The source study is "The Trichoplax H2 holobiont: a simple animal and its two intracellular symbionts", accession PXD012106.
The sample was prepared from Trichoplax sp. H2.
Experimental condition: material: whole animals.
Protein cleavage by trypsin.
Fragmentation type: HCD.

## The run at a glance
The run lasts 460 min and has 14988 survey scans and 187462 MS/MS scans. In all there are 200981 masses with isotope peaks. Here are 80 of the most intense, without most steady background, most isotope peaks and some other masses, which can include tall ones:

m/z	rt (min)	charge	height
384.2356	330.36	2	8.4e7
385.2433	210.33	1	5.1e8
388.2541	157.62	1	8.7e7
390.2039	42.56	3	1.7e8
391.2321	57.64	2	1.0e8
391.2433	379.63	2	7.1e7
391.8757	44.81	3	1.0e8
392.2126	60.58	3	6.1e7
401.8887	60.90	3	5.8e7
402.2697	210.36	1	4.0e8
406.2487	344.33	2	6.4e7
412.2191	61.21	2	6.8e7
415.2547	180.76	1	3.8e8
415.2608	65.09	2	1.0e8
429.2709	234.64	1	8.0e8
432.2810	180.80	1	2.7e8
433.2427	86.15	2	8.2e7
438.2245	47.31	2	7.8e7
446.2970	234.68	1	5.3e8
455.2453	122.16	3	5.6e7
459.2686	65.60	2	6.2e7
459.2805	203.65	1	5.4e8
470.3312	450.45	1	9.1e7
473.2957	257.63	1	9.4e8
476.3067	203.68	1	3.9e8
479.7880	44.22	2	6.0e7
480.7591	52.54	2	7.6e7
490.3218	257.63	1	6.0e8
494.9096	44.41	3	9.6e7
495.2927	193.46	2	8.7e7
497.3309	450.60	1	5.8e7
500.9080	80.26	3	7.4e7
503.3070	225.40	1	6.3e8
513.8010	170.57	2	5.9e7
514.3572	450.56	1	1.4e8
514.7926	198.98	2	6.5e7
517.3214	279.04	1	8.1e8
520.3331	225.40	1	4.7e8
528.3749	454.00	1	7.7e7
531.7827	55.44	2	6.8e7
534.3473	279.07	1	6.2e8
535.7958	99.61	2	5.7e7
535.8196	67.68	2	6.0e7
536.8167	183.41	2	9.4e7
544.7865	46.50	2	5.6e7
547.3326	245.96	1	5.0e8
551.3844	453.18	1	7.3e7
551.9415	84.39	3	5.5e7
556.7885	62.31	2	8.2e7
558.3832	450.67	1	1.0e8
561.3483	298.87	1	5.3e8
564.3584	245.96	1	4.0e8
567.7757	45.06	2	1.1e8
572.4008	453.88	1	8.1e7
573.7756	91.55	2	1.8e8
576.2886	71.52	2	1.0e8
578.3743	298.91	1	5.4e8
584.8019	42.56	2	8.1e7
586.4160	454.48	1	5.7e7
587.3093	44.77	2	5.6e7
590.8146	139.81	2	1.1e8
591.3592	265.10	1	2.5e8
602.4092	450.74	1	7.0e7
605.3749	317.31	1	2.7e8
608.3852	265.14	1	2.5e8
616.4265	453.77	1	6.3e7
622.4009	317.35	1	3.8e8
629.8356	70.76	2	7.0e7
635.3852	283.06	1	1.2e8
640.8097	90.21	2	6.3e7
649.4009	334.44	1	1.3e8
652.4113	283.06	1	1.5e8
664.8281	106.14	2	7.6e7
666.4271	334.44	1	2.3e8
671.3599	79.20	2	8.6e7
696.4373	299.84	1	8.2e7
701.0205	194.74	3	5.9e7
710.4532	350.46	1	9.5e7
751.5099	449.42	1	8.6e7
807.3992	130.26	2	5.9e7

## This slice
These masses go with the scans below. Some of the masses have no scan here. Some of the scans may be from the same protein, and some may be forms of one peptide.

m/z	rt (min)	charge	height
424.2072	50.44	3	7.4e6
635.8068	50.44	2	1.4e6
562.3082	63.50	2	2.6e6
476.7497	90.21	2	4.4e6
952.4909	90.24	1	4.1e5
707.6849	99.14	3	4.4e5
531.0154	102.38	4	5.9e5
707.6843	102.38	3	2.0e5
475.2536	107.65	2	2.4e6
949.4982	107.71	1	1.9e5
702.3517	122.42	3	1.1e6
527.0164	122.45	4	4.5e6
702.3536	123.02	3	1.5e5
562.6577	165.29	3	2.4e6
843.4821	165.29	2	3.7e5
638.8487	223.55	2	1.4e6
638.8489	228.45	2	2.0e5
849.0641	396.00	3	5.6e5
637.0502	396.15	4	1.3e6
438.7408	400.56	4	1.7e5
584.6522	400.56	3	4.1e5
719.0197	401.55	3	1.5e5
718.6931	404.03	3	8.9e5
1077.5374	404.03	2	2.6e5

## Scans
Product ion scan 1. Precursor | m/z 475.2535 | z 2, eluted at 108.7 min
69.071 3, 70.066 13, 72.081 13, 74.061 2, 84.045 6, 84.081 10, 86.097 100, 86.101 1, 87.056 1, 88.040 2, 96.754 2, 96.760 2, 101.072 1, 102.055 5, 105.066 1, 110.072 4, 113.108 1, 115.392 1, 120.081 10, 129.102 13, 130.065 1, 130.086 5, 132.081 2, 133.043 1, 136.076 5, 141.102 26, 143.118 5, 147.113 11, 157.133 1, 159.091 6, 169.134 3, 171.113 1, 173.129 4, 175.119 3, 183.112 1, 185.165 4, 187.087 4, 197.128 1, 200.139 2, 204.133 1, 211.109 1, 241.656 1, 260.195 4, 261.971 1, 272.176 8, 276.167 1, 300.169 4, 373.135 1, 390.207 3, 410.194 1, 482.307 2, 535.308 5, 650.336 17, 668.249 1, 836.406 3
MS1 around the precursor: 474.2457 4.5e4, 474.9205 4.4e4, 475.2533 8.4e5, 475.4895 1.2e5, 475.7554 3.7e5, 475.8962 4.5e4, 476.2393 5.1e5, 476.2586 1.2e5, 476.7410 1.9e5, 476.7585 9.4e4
Ions assigned: 147.113 is y1 +K; 260.195 is y2 +L; 535.308 is y5 +SST; 650.336 is y6 +D; 836.406 is y7 +W; 300.169 is b2 +IW; 129.102 is y1-H2O; 130.086 is y1-NH3; 410.194 is y7-NH3++; 272.176 is a2; 74.061 is immonium T; 84.081 is immonium K-NH3; 86.097 is immonium L/I; 88.040 is immonium D; 159.091 is immonium W
Best hit: IWDSSTLK
Conf.: 0.98
Source protein: Uncharacterized protein (TRIADDRAFT_63428, B3SAR2, Trichoplax adhaerens)

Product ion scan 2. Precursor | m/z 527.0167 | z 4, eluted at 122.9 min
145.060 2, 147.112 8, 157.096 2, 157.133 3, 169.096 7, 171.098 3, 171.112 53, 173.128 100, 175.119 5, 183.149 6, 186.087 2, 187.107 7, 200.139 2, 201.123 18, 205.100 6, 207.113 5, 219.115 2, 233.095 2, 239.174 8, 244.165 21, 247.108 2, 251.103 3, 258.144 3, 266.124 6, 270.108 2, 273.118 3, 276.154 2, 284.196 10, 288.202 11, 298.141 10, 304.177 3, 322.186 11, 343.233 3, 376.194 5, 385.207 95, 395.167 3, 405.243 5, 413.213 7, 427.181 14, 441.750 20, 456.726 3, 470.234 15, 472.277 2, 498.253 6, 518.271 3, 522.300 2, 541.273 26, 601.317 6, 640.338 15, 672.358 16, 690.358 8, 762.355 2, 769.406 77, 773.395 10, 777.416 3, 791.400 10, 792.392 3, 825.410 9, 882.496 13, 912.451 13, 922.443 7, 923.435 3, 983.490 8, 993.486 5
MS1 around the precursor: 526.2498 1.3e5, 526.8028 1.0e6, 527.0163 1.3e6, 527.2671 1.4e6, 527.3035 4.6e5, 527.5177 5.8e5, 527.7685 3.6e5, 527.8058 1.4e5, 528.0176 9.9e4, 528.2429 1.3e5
Ions assigned: 147.112 is y1 +K; 276.154 is y2 +E; 413.213 is y3 +H; 207.113 is y3++; 470.234 is y4 +G; 541.273 is y5 +A; 640.338 is y6 +V; 825.410 is y8 +GQ; 912.451 is y9 +S; 456.726 is y9++; 983.490 is y10 +A; 201.123 is b2 +SL; 522.300 is b5 +AIH; 791.400 is b8 +PDG; 258.144 is y2-H2O; 376.194 is y7-NH3++; 773.395 is b8-H2O; 173.128 is a2; 244.165 is a3; 266.124 is internal-AGH; 270.108 is internal-PDG; 273.118 is internal-SGQ; 322.186 is internal-AIH; 395.167 is internal-AGHE
Best hit: SLAIHPDGVTMASGQVAGHEK
Conf.: 0.99
Source protein: Uncharacterized protein (TRIADDRAFT_63428, B3SAR2, Trichoplax adhaerens)

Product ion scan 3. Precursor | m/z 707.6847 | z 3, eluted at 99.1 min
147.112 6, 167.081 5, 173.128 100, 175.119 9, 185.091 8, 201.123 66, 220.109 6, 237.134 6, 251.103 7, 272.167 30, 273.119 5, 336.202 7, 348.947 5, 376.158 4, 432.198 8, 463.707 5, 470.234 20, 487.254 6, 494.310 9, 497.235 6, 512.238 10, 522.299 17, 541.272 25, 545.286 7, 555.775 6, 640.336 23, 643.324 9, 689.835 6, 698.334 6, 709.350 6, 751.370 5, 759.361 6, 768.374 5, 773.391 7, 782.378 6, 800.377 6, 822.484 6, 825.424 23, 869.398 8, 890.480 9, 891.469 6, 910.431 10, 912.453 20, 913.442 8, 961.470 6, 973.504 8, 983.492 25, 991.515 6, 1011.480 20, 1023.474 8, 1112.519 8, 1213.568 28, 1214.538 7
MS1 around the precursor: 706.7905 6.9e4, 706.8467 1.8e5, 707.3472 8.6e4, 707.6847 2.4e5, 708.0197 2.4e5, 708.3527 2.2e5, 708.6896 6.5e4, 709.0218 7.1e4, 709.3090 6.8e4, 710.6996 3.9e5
Relative to scan 2, this peptide measures about 15.99 Da heavier. The peaks in common include that scan's b5, y1, y4, y5, y6, y8, y9 and y10.
Ions assigned: 147.112 is y1 +K; 470.234 is y4 +GHE; 541.272 is y5 +A; 640.336 is y6 +V; 825.424 is y8 +GQ; 912.453 is y9 +S; 983.492 is y10 +A; 800.377 is y16++; 201.123 is b2 +SL; 522.299 is b5 +AIH; 890.480 is b9; 991.515 is b10 +T; 751.370 is y7-NH3; 1112.519 is y11-H2O; 1213.568 is y12-H2O; 1214.538 is y12-NH3; 768.374 is y16-CH4SO++; 773.391 is b8-H2O; 973.504 is b10-H2O; 487.254 is b10-H2O++; 782.378 is b16-NH3++; 173.128 is a2; 494.310 is a5; 273.119 is internal-SGQ
Best hit: SLAIHPDGVTM[+15.9949]ASGQVAGHEK
Conf.: 0.99
Source protein: Uncharacterized protein (TRIADDRAFT_63428, B3SAR2, Trichoplax adhaerens)

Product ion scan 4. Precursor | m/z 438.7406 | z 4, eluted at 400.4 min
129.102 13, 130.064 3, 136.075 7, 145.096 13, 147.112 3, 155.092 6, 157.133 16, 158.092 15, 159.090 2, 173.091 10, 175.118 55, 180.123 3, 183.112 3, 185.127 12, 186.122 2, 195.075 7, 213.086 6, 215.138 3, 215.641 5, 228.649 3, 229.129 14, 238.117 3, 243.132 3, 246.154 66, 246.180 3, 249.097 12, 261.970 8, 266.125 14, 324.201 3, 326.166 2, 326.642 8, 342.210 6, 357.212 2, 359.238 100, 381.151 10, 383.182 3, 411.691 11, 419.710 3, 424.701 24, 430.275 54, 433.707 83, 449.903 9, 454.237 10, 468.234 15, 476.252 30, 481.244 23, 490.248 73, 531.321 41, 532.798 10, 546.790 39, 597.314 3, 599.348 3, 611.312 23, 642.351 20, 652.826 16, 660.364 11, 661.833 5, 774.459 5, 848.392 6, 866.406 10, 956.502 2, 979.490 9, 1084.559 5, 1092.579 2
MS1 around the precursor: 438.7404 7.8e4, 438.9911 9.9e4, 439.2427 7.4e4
Ions assigned: 175.118 is y1 +R; 246.154 is y2 +A; 359.238 is y3 +L; 180.123 is y3++; 430.275 is y4 +A; 215.641 is y4++; 531.321 is y5 +T; 660.364 is y6 +E; 266.125 is b2 +HQ; 381.151 is b3 +D; 326.642 is b5++ +DR; 383.182 is b6++ +I; 866.406 is b7 +T; 433.707 is b7++; 979.490 is b8 +I; 490.248 is b8++; 1092.579 is b9 +L; 546.790 is b9++; 611.312 is b10++ +E; 661.833 is b11++ +T; 158.092 is y1-NH3; 229.129 is y2-NH3; 342.210 is y3-NH3; 642.351 is y6-H2O; 249.097 is b2-NH3; 848.392 is b7-H2O; 424.701 is b7-H2O++; 481.244 is b8-H2O++; 652.826 is b11-H2O++; 145.096 is internal-TA-CO; 157.133 is internal-AL-CO; 173.091 is internal-TA; 185.127 is internal-AL; 215.138 is internal-IT; 243.132 is internal-LE; 357.212 is internal-TALA
Best hit: HQDDRITILETALAR
Conf.: 0.99
Source protein: Uncharacterized protein (TRIADDRAFT_63428, B3SAR2, Trichoplax adhaerens)

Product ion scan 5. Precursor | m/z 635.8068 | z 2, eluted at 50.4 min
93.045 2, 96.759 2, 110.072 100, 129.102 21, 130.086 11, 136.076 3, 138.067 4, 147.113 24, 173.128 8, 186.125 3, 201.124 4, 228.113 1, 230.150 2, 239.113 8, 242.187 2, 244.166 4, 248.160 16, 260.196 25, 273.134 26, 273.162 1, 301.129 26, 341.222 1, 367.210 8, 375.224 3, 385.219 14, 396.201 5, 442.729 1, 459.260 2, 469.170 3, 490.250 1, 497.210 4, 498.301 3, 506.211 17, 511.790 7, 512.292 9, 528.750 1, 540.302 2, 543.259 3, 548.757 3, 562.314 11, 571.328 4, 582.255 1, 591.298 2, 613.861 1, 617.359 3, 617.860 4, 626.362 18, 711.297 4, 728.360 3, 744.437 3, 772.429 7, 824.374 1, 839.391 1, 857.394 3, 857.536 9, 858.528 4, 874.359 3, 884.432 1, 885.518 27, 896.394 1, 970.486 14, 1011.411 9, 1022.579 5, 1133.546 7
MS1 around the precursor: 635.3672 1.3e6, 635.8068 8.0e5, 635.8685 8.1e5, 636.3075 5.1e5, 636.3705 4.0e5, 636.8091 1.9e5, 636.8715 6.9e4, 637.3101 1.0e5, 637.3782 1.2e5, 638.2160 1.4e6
Ions assigned: 147.113 is y1 +K; 260.196 is y2 +I; 375.224 is y3 +D; 490.250 is y4 +D; 591.298 is y5 +T; 728.360 is y6 +H; 857.394 is y7 +E; 970.486 is y8 +L; 1133.546 is y9 +Y; 301.129 is b2 +HY; 543.259 is b4 +LE; 896.394 is b7 +HTD; 1011.411 is b8 +D; 506.211 is b8++; 129.102 is y1-H2O; 130.086 is y1-NH3; 242.187 is y2-H2O; 839.391 is y7-H2O; 396.201 is b3-H2O; 497.210 is b8-H2O++; 273.134 is a2; 239.113 is internal-HT; 469.170 is internal-HTDD; 110.072 is immonium H; 136.076 is immonium Y
Best hit: HYLEHTDDIK
Conf.: 0.99
Source protein: Uncharacterized protein (TRIADDRAFT_63428, B3SAR2, Trichoplax adhaerens)

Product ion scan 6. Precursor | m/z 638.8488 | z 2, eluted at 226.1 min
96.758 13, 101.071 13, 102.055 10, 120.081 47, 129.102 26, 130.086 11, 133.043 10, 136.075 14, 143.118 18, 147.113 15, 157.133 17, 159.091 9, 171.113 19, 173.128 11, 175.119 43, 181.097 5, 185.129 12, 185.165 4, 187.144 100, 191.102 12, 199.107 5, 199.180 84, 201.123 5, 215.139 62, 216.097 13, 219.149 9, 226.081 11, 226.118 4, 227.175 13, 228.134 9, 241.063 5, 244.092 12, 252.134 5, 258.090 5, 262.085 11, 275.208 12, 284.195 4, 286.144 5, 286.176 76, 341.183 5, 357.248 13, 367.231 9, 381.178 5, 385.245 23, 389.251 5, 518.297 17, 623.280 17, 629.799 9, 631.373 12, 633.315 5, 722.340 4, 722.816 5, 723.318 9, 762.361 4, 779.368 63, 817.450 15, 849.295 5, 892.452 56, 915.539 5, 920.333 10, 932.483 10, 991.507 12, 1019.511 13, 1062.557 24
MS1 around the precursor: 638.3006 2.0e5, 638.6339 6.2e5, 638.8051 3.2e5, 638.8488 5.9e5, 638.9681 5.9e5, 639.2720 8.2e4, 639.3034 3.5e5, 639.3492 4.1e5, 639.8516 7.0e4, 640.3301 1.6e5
Ions assigned: 175.119 is y1 +R; 623.280 is y5; 722.340 is y6 +V; 779.368 is y7 +G; 892.452 is y8 +I; 1062.557 is y10 +AV; 215.139 is b2 +TI; 286.176 is b3 +A; 385.245 is b4 +V; 381.178 is y7-H2O++; 367.231 is b4-H2O; 187.144 is a2; 357.248 is a4; 143.118 is internal-AV-CO; 157.133 is internal-IA-CO; 171.113 is internal-AV; 185.129 is internal-IA; 284.195 is internal-IAV; 102.055 is immonium E; 120.081 is immonium F
Best hit: TIAVIGVGEFDR
Conf.: 0.99
Source protein: Uncharacterized protein (TRIADDRAFT_63428, B3SAR2, Trichoplax adhaerens)
Probable co-eluting peptide: C[+57.0215]PSDWLETLR (2+), giving 258.090 is b2; 389.251 is y3; 518.297 is y4; 631.373 is y5; 932.483 is y7; 1019.511 is y8

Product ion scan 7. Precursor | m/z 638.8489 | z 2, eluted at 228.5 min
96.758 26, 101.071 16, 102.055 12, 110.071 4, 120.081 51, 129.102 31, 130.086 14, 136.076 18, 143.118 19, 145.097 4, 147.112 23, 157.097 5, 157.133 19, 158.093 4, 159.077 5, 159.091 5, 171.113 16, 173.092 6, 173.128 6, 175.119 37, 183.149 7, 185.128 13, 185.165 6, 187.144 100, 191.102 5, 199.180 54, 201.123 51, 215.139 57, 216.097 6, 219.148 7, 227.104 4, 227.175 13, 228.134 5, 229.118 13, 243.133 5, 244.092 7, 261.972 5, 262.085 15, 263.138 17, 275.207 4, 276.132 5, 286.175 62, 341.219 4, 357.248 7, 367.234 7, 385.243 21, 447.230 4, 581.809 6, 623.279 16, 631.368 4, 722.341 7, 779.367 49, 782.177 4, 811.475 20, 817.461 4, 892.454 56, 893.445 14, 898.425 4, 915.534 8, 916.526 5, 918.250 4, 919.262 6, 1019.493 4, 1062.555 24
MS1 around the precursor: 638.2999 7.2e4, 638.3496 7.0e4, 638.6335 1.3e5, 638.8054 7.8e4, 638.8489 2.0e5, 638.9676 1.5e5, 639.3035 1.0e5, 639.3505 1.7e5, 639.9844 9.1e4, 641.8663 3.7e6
Same precursor as scan 6, but 2 min later. Recurring here: that scan's b3, b4, y1, y5, y6, y7, y8 and y10.
Ions assigned: 175.119 is y1 +R; 623.279 is y5; 722.341 is y6 +V; 779.367 is y7 +G; 892.454 is y8 +I; 1062.555 is y10 +AV; 215.139 is b2 +TI; 286.175 is b3 +A; 385.243 is b4 +V; 158.093 is y1-NH3; 367.234 is b4-H2O; 187.144 is a2; 357.248 is a4; 129.102 is internal-GV-CO; 143.118 is internal-AV-CO; 157.097 is internal-GV; 157.133 is internal-IA-CO; 171.113 is internal-AV; 185.128 is internal-IA; 341.219 is internal-AVIG; 102.055 is immonium E; 120.081 is immonium F
Best hit: TIAVIGVGEFDR
Conf.: 0.99
Source protein: Uncharacterized protein (TRIADDRAFT_63428, B3SAR2, Trichoplax adhaerens)

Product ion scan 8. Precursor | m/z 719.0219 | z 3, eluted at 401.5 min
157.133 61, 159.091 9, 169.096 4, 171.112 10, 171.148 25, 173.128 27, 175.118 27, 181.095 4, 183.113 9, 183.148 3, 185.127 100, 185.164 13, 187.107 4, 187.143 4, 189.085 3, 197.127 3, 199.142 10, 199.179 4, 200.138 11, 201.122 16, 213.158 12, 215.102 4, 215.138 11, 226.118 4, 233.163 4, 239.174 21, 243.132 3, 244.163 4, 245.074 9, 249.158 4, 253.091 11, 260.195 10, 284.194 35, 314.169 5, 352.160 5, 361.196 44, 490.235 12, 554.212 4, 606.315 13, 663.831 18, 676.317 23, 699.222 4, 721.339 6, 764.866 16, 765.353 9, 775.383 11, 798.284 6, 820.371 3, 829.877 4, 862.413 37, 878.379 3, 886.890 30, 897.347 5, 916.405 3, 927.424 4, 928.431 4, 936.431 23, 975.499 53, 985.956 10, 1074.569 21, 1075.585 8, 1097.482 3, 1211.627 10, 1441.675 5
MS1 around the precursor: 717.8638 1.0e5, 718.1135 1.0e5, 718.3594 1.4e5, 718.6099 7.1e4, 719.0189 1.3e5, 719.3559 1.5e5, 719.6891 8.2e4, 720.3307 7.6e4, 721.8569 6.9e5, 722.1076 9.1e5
Ions assigned: 175.118 is y1 +R; 361.196 is y2 +W; 490.235 is y3 +E; 676.317 is y4 +W; 775.383 is y5 +V; 862.413 is y6 +S; 975.499 is y7 +L; 1074.569 is y8 +V; 1211.627 is y9 +H; 606.315 is y9++; 663.831 is y10++ +D; 1441.675 is y11 +N[+0.9840]; 721.339 is y11++; 764.866 is y12++ +S; 886.890 is y14++ +DE; 936.431 is y15++ +V; 985.956 is y16++ +V; 185.127 is b2 +LA; 284.194 is b3 +V; 820.371 is y13-H2O++; 878.379 is y14-NH3++; 927.424 is y15-H2O++; 157.133 is a2; 169.096 is internal-SV-H2O; 171.112 is internal-AV; 171.148 is internal-VV-CO; 173.128 is internal-LS-CO; 183.113 is internal-LS-H2O; 185.164 is internal-VL-CO; 187.107 is internal-SV; 199.142 is internal-VV; 201.122 is internal-LS; 213.158 is internal-VL; 215.102 is internal-VD; 245.074 is internal-DE; 253.091 is internal-DH; 314.169 is internal-VVD; 352.160 is internal-DHV; 159.091 is immonium W
Best hit: LAVVDESN[+0.9840]DHVLSVWEWR
Conf.: 0.99
Source protein: Uncharacterized protein (TRIADDRAFT_63428, B3SAR2, Trichoplax adhaerens)

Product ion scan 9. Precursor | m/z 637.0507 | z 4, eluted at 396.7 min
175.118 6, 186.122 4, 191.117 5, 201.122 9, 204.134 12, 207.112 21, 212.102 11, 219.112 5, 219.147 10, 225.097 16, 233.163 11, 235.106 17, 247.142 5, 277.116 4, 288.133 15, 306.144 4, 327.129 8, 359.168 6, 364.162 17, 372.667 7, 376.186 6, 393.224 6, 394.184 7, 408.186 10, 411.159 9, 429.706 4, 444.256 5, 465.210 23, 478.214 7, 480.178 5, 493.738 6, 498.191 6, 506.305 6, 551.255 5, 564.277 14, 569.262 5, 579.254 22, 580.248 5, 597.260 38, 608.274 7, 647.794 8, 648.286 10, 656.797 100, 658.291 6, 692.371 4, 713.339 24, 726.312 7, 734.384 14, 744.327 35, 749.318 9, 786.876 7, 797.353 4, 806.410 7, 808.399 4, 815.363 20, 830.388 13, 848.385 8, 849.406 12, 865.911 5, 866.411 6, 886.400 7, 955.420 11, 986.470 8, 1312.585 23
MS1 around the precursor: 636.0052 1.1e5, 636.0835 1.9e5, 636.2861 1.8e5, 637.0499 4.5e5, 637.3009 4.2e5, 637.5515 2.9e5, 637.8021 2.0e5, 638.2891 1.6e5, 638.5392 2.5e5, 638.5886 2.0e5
Ions assigned: 204.134 is y2 +GK; 364.162 is y3 +C[+57.0215]; 465.210 is y4 +T; 564.277 is y5 +V; 734.384 is y7 +GI; 849.406 is y8 +D; 986.470 is y9 +H; 493.738 is y9++; 551.255 is y10++ +D; 608.274 is y11++ +N; 1312.585 is y12 +P; 656.797 is y12++; 713.339 is y13++ +L; 786.876 is y14++ +F; 830.388 is y15++ +S; 865.911 is y16++ +A; 225.097 is b2 +SH; 411.159 is b4 +GE; 498.191 is b5 +S; 597.260 is b6 +V; 744.327 is b7 +F; 372.667 is b7++; 815.363 is b8 +A; 408.186 is b8++; 886.400 is b9 +A; 186.122 is y2-H2O; 647.794 is y12-H2O++; 648.286 is y12-NH3++; 480.178 is b5-H2O; 579.254 is b6-H2O; 726.312 is b7-H2O; 797.353 is b8-H2O; 955.420 is b10-H2O; 478.214 is b10-H2O++; 569.262 is a6; 191.117 is internal-FA-CO; 201.122 is internal-VT; 207.112 is internal-SF-CO; 212.102 is internal-PN; 219.112 is internal-FA; 219.147 is internal-VF-CO; 235.106 is internal-SF; 247.142 is internal-VF; 288.133 is internal-ASF-H2O; 306.144 is internal-ASF; 327.129 is internal-PND; 866.411 is y16++ isotope
Best hit: SHGESVFAASFLPNDHDGIVTC[+57.0215]GK
Conf.: 0.99
Source protein: Uncharacterized protein (TRIADDRAFT_63428, B3SAR2, Trichoplax adhaerens)

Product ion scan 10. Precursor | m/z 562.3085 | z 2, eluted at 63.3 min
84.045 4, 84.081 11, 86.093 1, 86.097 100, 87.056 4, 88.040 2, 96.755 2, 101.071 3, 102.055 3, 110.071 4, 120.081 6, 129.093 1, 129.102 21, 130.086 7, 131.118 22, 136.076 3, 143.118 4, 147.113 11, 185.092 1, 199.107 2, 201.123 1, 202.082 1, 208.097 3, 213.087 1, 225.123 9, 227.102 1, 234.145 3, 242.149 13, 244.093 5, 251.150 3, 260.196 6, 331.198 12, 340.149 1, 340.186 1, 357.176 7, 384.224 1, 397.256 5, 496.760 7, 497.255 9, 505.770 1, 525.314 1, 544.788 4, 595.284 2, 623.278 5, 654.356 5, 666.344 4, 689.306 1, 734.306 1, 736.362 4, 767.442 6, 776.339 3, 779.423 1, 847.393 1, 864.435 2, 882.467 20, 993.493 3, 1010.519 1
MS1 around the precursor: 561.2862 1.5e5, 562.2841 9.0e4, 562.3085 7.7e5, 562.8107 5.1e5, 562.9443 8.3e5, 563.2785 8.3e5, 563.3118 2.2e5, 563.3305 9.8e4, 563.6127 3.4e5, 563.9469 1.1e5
Ions assigned: 147.113 is y1 +K; 260.196 is y2 +I; 397.256 is y3 +H; 525.314 is y4 +Q; 654.356 is y5 +E; 767.442 is y6 +L; 384.224 is y6++; 882.467 is y7 +D; 1010.519 is y8 +Q; 505.770 is y8++; 242.149 is b2 +IQ; 357.176 is b3 +D; 129.102 is y1-H2O; 130.086 is y1-NH3; 993.493 is y8-NH3; 496.760 is y8-H2O++; 497.255 is y8-NH3++; 225.123 is b2-NH3; 340.149 is b3-NH3; 847.393 is b7-NH3; 244.093 is internal-QD; 251.150 is internal-HI; 84.045 is immonium E-H2O; 84.081 is immonium K-NH3; 86.097 is immonium L/I; 88.040 is immonium D; 101.071 is immonium Q; 102.055 is immonium E; 110.071 is immonium H
Best hit: IQDLEQHIK
Conf.: 0.99
Source protein: Uncharacterized protein (TRIADDRAFT_63428, B3SAR2, Trichoplax adhaerens)

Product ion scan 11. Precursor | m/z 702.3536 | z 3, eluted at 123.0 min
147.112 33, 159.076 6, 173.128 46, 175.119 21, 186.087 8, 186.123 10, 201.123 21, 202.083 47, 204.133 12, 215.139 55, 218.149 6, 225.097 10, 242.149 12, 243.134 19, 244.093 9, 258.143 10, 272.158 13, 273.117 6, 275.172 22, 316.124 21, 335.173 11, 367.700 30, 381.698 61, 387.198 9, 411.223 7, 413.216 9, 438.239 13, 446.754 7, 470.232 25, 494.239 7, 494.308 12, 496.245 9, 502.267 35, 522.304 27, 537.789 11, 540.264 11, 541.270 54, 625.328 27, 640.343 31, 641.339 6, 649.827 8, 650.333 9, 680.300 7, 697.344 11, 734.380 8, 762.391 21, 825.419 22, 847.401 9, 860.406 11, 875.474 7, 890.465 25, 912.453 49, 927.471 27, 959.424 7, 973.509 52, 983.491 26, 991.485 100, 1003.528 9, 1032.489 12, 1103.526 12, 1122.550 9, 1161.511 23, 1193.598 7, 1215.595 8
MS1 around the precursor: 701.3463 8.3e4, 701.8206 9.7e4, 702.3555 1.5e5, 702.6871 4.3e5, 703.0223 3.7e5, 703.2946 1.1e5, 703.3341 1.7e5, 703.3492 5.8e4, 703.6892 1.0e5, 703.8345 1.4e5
Same neutral mass as scan 2, at another charge and at about the same time. Recurring here: that scan's y1, y3, y4, y5, y6, y8, y9 and y10.
Ions assigned: 147.112 is y1 +K; 413.216 is y3 +HE; 470.232 is y4 +G; 541.270 is y5 +A; 640.343 is y6 +V; 825.419 is y8 +GQ; 912.453 is y9 +S; 983.491 is y10 +A; 1215.595 is y12 +TM; 201.123 is b2 +SL; 272.158 is b3 +A; 522.304 is b5 +IH; 734.380 is b7 +PD; 367.700 is b7++; 890.465 is b9 +GV; 1122.550 is b11 +TM; 1193.598 is b12 +A; 258.143 is y2-H2O; 387.198 is b8-H2O++; 973.509 is b10-H2O; 173.128 is a2; 494.308 is a5; 159.076 is internal-AS; 186.087 is internal-GQ; 273.117 is internal-SGQ
Best hit: SLAIHPDGVTMASGQVAGHEK
Conf.: 0.99
Source protein: Uncharacterized protein (TRIADDRAFT_63428, B3SAR2, Trichoplax adhaerens)

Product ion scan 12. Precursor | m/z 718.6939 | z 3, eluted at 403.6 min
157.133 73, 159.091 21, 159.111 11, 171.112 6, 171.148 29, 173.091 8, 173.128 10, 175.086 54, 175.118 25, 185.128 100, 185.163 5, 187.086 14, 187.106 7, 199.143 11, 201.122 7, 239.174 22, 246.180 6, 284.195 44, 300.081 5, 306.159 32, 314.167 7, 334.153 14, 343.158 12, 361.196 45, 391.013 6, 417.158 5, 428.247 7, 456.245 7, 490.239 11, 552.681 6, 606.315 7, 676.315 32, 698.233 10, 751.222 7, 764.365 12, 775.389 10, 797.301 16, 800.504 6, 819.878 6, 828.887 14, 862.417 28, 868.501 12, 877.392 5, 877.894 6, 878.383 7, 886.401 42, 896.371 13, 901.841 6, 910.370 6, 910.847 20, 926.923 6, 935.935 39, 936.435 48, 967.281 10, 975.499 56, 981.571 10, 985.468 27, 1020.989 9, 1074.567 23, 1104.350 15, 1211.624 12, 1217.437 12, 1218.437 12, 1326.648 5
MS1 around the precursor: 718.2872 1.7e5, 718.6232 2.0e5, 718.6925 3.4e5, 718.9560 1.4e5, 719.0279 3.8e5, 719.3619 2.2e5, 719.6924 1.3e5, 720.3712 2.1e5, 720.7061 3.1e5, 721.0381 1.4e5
Against scan 8, the neutral mass is about 0.98 Da lighter. The peaks in common include that scan's y3, y4, y5, y6, y7, y8, y9 and y9++. Shifted by that mass, divided by the ion's charge: scan 8's y12++ to 764.365, y14++ to 886.401, y15++ to 935.935, y16++ to 985.468.
Ions assigned: 175.118 is y1 +R; 361.196 is y2 +W; 490.239 is y3 +E; 676.315 is y4 +W; 775.389 is y5 +V; 862.417 is y6 +S; 975.499 is y7 +L; 1074.567 is y8 +V; 1211.624 is y9 +H; 606.315 is y9++; 1326.648 is y10 +D; 764.365 is y12++ +SN; 828.887 is y13++ +E; 886.401 is y14++ +D; 935.935 is y15++ +V; 985.468 is y16++ +V; 1020.989 is y17++ +A; 185.128 is b2 +LA; 284.195 is b3 +V; 819.878 is y13-H2O++; 877.392 is y14-H2O++; 877.894 is y14-NH3++; 926.923 is y15-H2O++; 157.133 is a2; 159.111 is internal-SV-CO; 171.112 is internal-AV; 171.148 is internal-VV-CO; 173.128 is internal-LS-CO; 187.106 is internal-SV; 199.143 is internal-VV; 201.122 is internal-LS; 314.167 is internal-VVD; 159.091 is immonium W; 936.435 is y15++ isotope
Best hit: LAVVDESNDHVLSVWEWR
Conf.: 0.99
Source protein: Uncharacterized protein (TRIADDRAFT_63428, B3SAR2, Trichoplax adhaerens)

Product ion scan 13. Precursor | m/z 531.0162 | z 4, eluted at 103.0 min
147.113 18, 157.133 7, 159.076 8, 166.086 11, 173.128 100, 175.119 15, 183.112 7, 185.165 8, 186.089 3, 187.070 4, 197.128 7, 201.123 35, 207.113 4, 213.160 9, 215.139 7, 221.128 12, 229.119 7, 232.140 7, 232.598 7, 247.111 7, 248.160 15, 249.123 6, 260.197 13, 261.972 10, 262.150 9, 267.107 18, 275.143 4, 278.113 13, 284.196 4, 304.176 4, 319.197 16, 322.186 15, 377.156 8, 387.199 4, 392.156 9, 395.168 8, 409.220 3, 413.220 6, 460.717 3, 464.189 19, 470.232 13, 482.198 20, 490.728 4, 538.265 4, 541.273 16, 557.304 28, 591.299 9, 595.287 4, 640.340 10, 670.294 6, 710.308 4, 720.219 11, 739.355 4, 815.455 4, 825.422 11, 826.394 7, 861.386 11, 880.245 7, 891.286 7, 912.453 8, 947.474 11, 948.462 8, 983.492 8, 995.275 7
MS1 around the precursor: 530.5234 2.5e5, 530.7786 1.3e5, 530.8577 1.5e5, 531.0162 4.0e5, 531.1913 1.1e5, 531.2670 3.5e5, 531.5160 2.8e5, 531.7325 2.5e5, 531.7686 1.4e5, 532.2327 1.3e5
Same neutral mass as scan 3, in a different charge state, but 4 min later. The peaks in common include that scan's b2, y1, y4, y5, y6, y8, y9 and y10.
Ions assigned: 147.113 is y1 +K; 207.113 is y3++ +HE; 470.232 is y4 +G; 541.273 is y5 +A; 640.340 is y6 +V; 825.422 is y8 +GQ; 912.453 is y9 +S; 983.492 is y10 +A; 201.123 is b2 +SL; 183.112 is b2-H2O; 387.199 is b8-H2O++; 173.128 is a2; 322.186 is internal-AIH; 395.168 is internal-AGHE
Best hit: SLAIHPDGVTM[+15.9949]ASGQVAGHEK
Conf.: 0.90
Source protein: Uncharacterized protein (TRIADDRAFT_63428, B3SAR2, Trichoplax adhaerens)

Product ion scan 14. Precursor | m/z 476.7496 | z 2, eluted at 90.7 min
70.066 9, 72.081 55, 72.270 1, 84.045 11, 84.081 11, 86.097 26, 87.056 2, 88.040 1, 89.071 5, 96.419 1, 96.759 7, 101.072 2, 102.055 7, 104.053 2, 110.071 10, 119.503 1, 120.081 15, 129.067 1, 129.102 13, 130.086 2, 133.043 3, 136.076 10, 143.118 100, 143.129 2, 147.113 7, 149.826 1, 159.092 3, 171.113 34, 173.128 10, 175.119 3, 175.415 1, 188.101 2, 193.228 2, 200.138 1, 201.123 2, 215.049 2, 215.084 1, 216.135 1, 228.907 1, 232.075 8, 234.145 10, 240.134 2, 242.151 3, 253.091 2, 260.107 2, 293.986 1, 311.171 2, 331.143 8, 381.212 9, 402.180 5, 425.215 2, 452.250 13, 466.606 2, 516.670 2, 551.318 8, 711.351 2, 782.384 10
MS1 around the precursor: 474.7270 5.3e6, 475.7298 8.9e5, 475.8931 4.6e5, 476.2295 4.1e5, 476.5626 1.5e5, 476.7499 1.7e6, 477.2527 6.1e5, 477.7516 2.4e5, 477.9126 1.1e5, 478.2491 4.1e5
Ions assigned: 147.113 is y1 +K; 234.145 is y2 +S; 381.212 is y3 +F; 452.250 is y4 +A; 551.318 is y5 +V; 711.351 is y6 +C[+57.0215]; 782.384 is y7 +A; 171.113 is b2 +AV; 242.151 is b3 +A; 402.180 is b4 +C[+57.0215]; 129.102 is y1-H2O; 130.086 is y1-NH3; 216.135 is y2-H2O; 143.118 is a2; 232.075 is internal-AC[+57.0215]; 260.107 is internal-C[+57.0215]V; 331.143 is internal-VAC[+57.0215]; 72.081 is immonium V; 84.081 is immonium K-NH3; 120.081 is immonium F; 133.043 is immonium C(cam)
Best hit: AVAC[+57.0215]VAFSK
Conf.: 0.99
Source protein: Uncharacterized protein (TRIADDRAFT_63428, B3SAR2, Trichoplax adhaerens)

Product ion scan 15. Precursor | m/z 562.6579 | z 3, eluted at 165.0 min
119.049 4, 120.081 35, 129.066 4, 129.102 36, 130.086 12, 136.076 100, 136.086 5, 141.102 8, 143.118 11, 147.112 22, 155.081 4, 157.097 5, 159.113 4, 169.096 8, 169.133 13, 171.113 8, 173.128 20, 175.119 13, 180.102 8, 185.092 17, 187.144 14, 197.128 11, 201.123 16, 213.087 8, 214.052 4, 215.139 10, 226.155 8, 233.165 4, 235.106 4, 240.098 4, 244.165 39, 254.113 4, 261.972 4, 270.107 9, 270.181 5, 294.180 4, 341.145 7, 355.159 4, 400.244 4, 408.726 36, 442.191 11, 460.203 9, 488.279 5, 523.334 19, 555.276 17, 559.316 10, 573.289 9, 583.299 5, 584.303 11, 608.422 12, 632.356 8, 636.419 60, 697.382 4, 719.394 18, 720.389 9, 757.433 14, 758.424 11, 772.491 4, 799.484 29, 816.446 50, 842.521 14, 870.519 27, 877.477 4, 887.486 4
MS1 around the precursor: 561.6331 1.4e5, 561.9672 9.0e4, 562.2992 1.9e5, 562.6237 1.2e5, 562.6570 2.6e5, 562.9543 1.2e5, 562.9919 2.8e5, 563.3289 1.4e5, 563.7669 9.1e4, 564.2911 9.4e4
Ions assigned: 147.112 is y1 +K; 244.165 is y2 +P; 632.356 is y6; 719.394 is y7 +S; 816.446 is y8 +P; 408.726 is y8++; 887.486 is y9 +A; 523.334 is b5; 636.419 is b6 +L; 799.484 is b7 +Y; 400.244 is b7++; 870.519 is b8 +A; 129.102 is y1-H2O; 130.086 is y1-NH3; 226.155 is y2-H2O; 608.422 is a6; 842.521 is a8; 141.102 is internal-AP-CO; 157.097 is internal-PS-CO; 169.096 is internal-AP; 169.133 is internal-PV-CO; 173.128 is internal-SI-CO; 185.092 is internal-PS; 197.128 is internal-PV; 201.123 is internal-SI; 235.106 is internal-YA; 460.203 is internal-PSSTS; 573.289 is internal-PSSTSI; 136.076 is immonium Y
Best hit: GRPVLLYAPSSTSIPK
Conf.: 0.99
Source protein: Uncharacterized protein (TRIADDRAFT_63428, B3SAR2, Trichoplax adhaerens)

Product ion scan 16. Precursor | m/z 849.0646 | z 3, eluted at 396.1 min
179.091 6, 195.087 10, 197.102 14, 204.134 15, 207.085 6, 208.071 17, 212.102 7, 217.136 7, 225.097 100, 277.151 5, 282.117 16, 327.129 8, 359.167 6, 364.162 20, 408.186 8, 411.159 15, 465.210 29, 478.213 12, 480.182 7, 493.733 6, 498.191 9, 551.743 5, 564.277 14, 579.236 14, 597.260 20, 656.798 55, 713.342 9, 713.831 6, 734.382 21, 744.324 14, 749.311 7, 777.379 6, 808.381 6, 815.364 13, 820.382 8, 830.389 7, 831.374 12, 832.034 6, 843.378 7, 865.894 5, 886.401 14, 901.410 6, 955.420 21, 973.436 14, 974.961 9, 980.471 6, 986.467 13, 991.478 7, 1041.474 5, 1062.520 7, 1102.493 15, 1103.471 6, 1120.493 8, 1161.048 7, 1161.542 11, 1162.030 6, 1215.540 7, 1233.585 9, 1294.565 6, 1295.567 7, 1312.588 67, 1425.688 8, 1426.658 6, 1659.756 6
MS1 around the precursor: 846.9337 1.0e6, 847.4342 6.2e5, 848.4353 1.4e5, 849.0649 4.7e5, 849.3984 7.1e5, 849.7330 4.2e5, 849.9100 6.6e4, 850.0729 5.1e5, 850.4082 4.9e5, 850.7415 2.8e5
The same neutral mass as scan 9, in a different charge state. Shared peaks include that scan's y5, y7, y9, y9++, y12, y12++, y13++ and y15++.
Ions assigned: 204.134 is y2 +GK; 364.162 is y3 +C[+57.0215]; 465.210 is y4 +T; 564.277 is y5 +V; 734.382 is y7 +GI; 986.467 is y9 +HD; 493.733 is y9++; 1215.540 is y11 +ND; 1312.588 is y12 +P; 656.798 is y12++; 713.342 is y13++ +L; 1659.756 is y15 +SF; 830.389 is y15++; 974.961 is y18++ +FAA; 1161.048 is y22++; 225.097 is b2 +SH; 282.117 is b3 +G; 411.159 is b4 +E; 498.191 is b5 +S; 597.260 is b6 +V; 744.324 is b7 +F; 815.364 is b8 +A; 408.186 is b8++; 886.401 is b9 +A; 973.436 is b10 +S; 1120.493 is b11 +F; 1233.585 is b12 +L; 1294.565 is y12-H2O; 1295.567 is y12-NH3; 207.085 is b2-H2O; 480.182 is b5-H2O; 955.420 is b10-H2O; 478.213 is b10-H2O++; 1102.493 is b11-H2O; 551.743 is b11-H2O++; 1426.658 is b14-H2O; 713.831 is b14-H2O++; 197.102 is a2; 843.378 is precursor-NH3+++; 195.087 is internal-HG; 212.102 is internal-PN; 327.129 is internal-PND; 1161.542 is y22++ isotope
Best hit: SHGESVFAASFLPNDHDGIVTC[+57.0215]GK
Conf.: 0.99
Source protein: Uncharacterized protein (TRIADDRAFT_63428, B3SAR2, Trichoplax adhaerens)

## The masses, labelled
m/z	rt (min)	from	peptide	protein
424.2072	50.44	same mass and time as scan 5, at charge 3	HYLEHTDDIK	Uncharacterized protein (B3SAR2)
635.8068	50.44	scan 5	HYLEHTDDIK	Uncharacterized protein (B3SAR2)
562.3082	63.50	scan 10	IQDLEQHIK	Uncharacterized protein (B3SAR2)
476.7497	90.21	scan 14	AVAC[+57.0215]VAFSK	Uncharacterized protein (B3SAR2)
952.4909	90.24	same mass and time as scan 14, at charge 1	AVAC[+57.0215]VAFSK	Uncharacterized protein (B3SAR2)
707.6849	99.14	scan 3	SLAIHPDGVTM[+15.9949]ASGQVAGHEK	Uncharacterized protein (B3SAR2)
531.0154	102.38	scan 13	SLAIHPDGVTM[+15.9949]ASGQVAGHEK	Uncharacterized protein (B3SAR2)
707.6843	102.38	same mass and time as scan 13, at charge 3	SLAIHPDGVTM[+15.9949]ASGQVAGHEK	Uncharacterized protein (B3SAR2)
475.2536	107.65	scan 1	IWDSSTLK	Uncharacterized protein (B3SAR2)
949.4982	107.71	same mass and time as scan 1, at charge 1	IWDSSTLK	Uncharacterized protein (B3SAR2)
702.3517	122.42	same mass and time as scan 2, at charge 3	SLAIHPDGVTMASGQVAGHEK	Uncharacterized protein (B3SAR2)
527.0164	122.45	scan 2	SLAIHPDGVTMASGQVAGHEK	Uncharacterized protein (B3SAR2)
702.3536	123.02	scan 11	SLAIHPDGVTMASGQVAGHEK	Uncharacterized protein (B3SAR2)
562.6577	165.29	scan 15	GRPVLLYAPSSTSIPK	Uncharacterized protein (B3SAR2)
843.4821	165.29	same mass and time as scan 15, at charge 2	GRPVLLYAPSSTSIPK	Uncharacterized protein (B3SAR2)
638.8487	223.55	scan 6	TIAVIGVGEFDR	Uncharacterized protein (B3SAR2)
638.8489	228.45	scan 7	TIAVIGVGEFDR	Uncharacterized protein (B3SAR2)
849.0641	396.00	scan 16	SHGESVFAASFLPNDHDGIVTC[+57.0215]GK	Uncharacterized protein (B3SAR2)
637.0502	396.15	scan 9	SHGESVFAASFLPNDHDGIVTC[+57.0215]GK	Uncharacterized protein (B3SAR2)
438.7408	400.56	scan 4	HQDDRITILETALAR	Uncharacterized protein (B3SAR2)
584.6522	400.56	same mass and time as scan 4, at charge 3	HQDDRITILETALAR	Uncharacterized protein (B3SAR2)
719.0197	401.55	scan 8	LAVVDESN[+0.9840]DHVLSVWEWR	Uncharacterized protein (B3SAR2)
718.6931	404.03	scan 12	LAVVDESNDHVLSVWEWR	Uncharacterized protein (B3SAR2)
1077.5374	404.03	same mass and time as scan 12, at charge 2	LAVVDESNDHVLSVWEWR	Uncharacterized protein (B3SAR2)

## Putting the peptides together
- Scans 1, 2, 3, 4, 5, 6, 7, 8, 9, 10, 11, 12, 13, 14, 15 and 16: 10 peptides of Uncharacterized protein (TRIADDRAFT_63428, B3SAR2, Trichoplax adhaerens). These scans cover residues 27-50, 101-116, 173-203, 212-240, 247-264 and 274-297 of its 735 residues.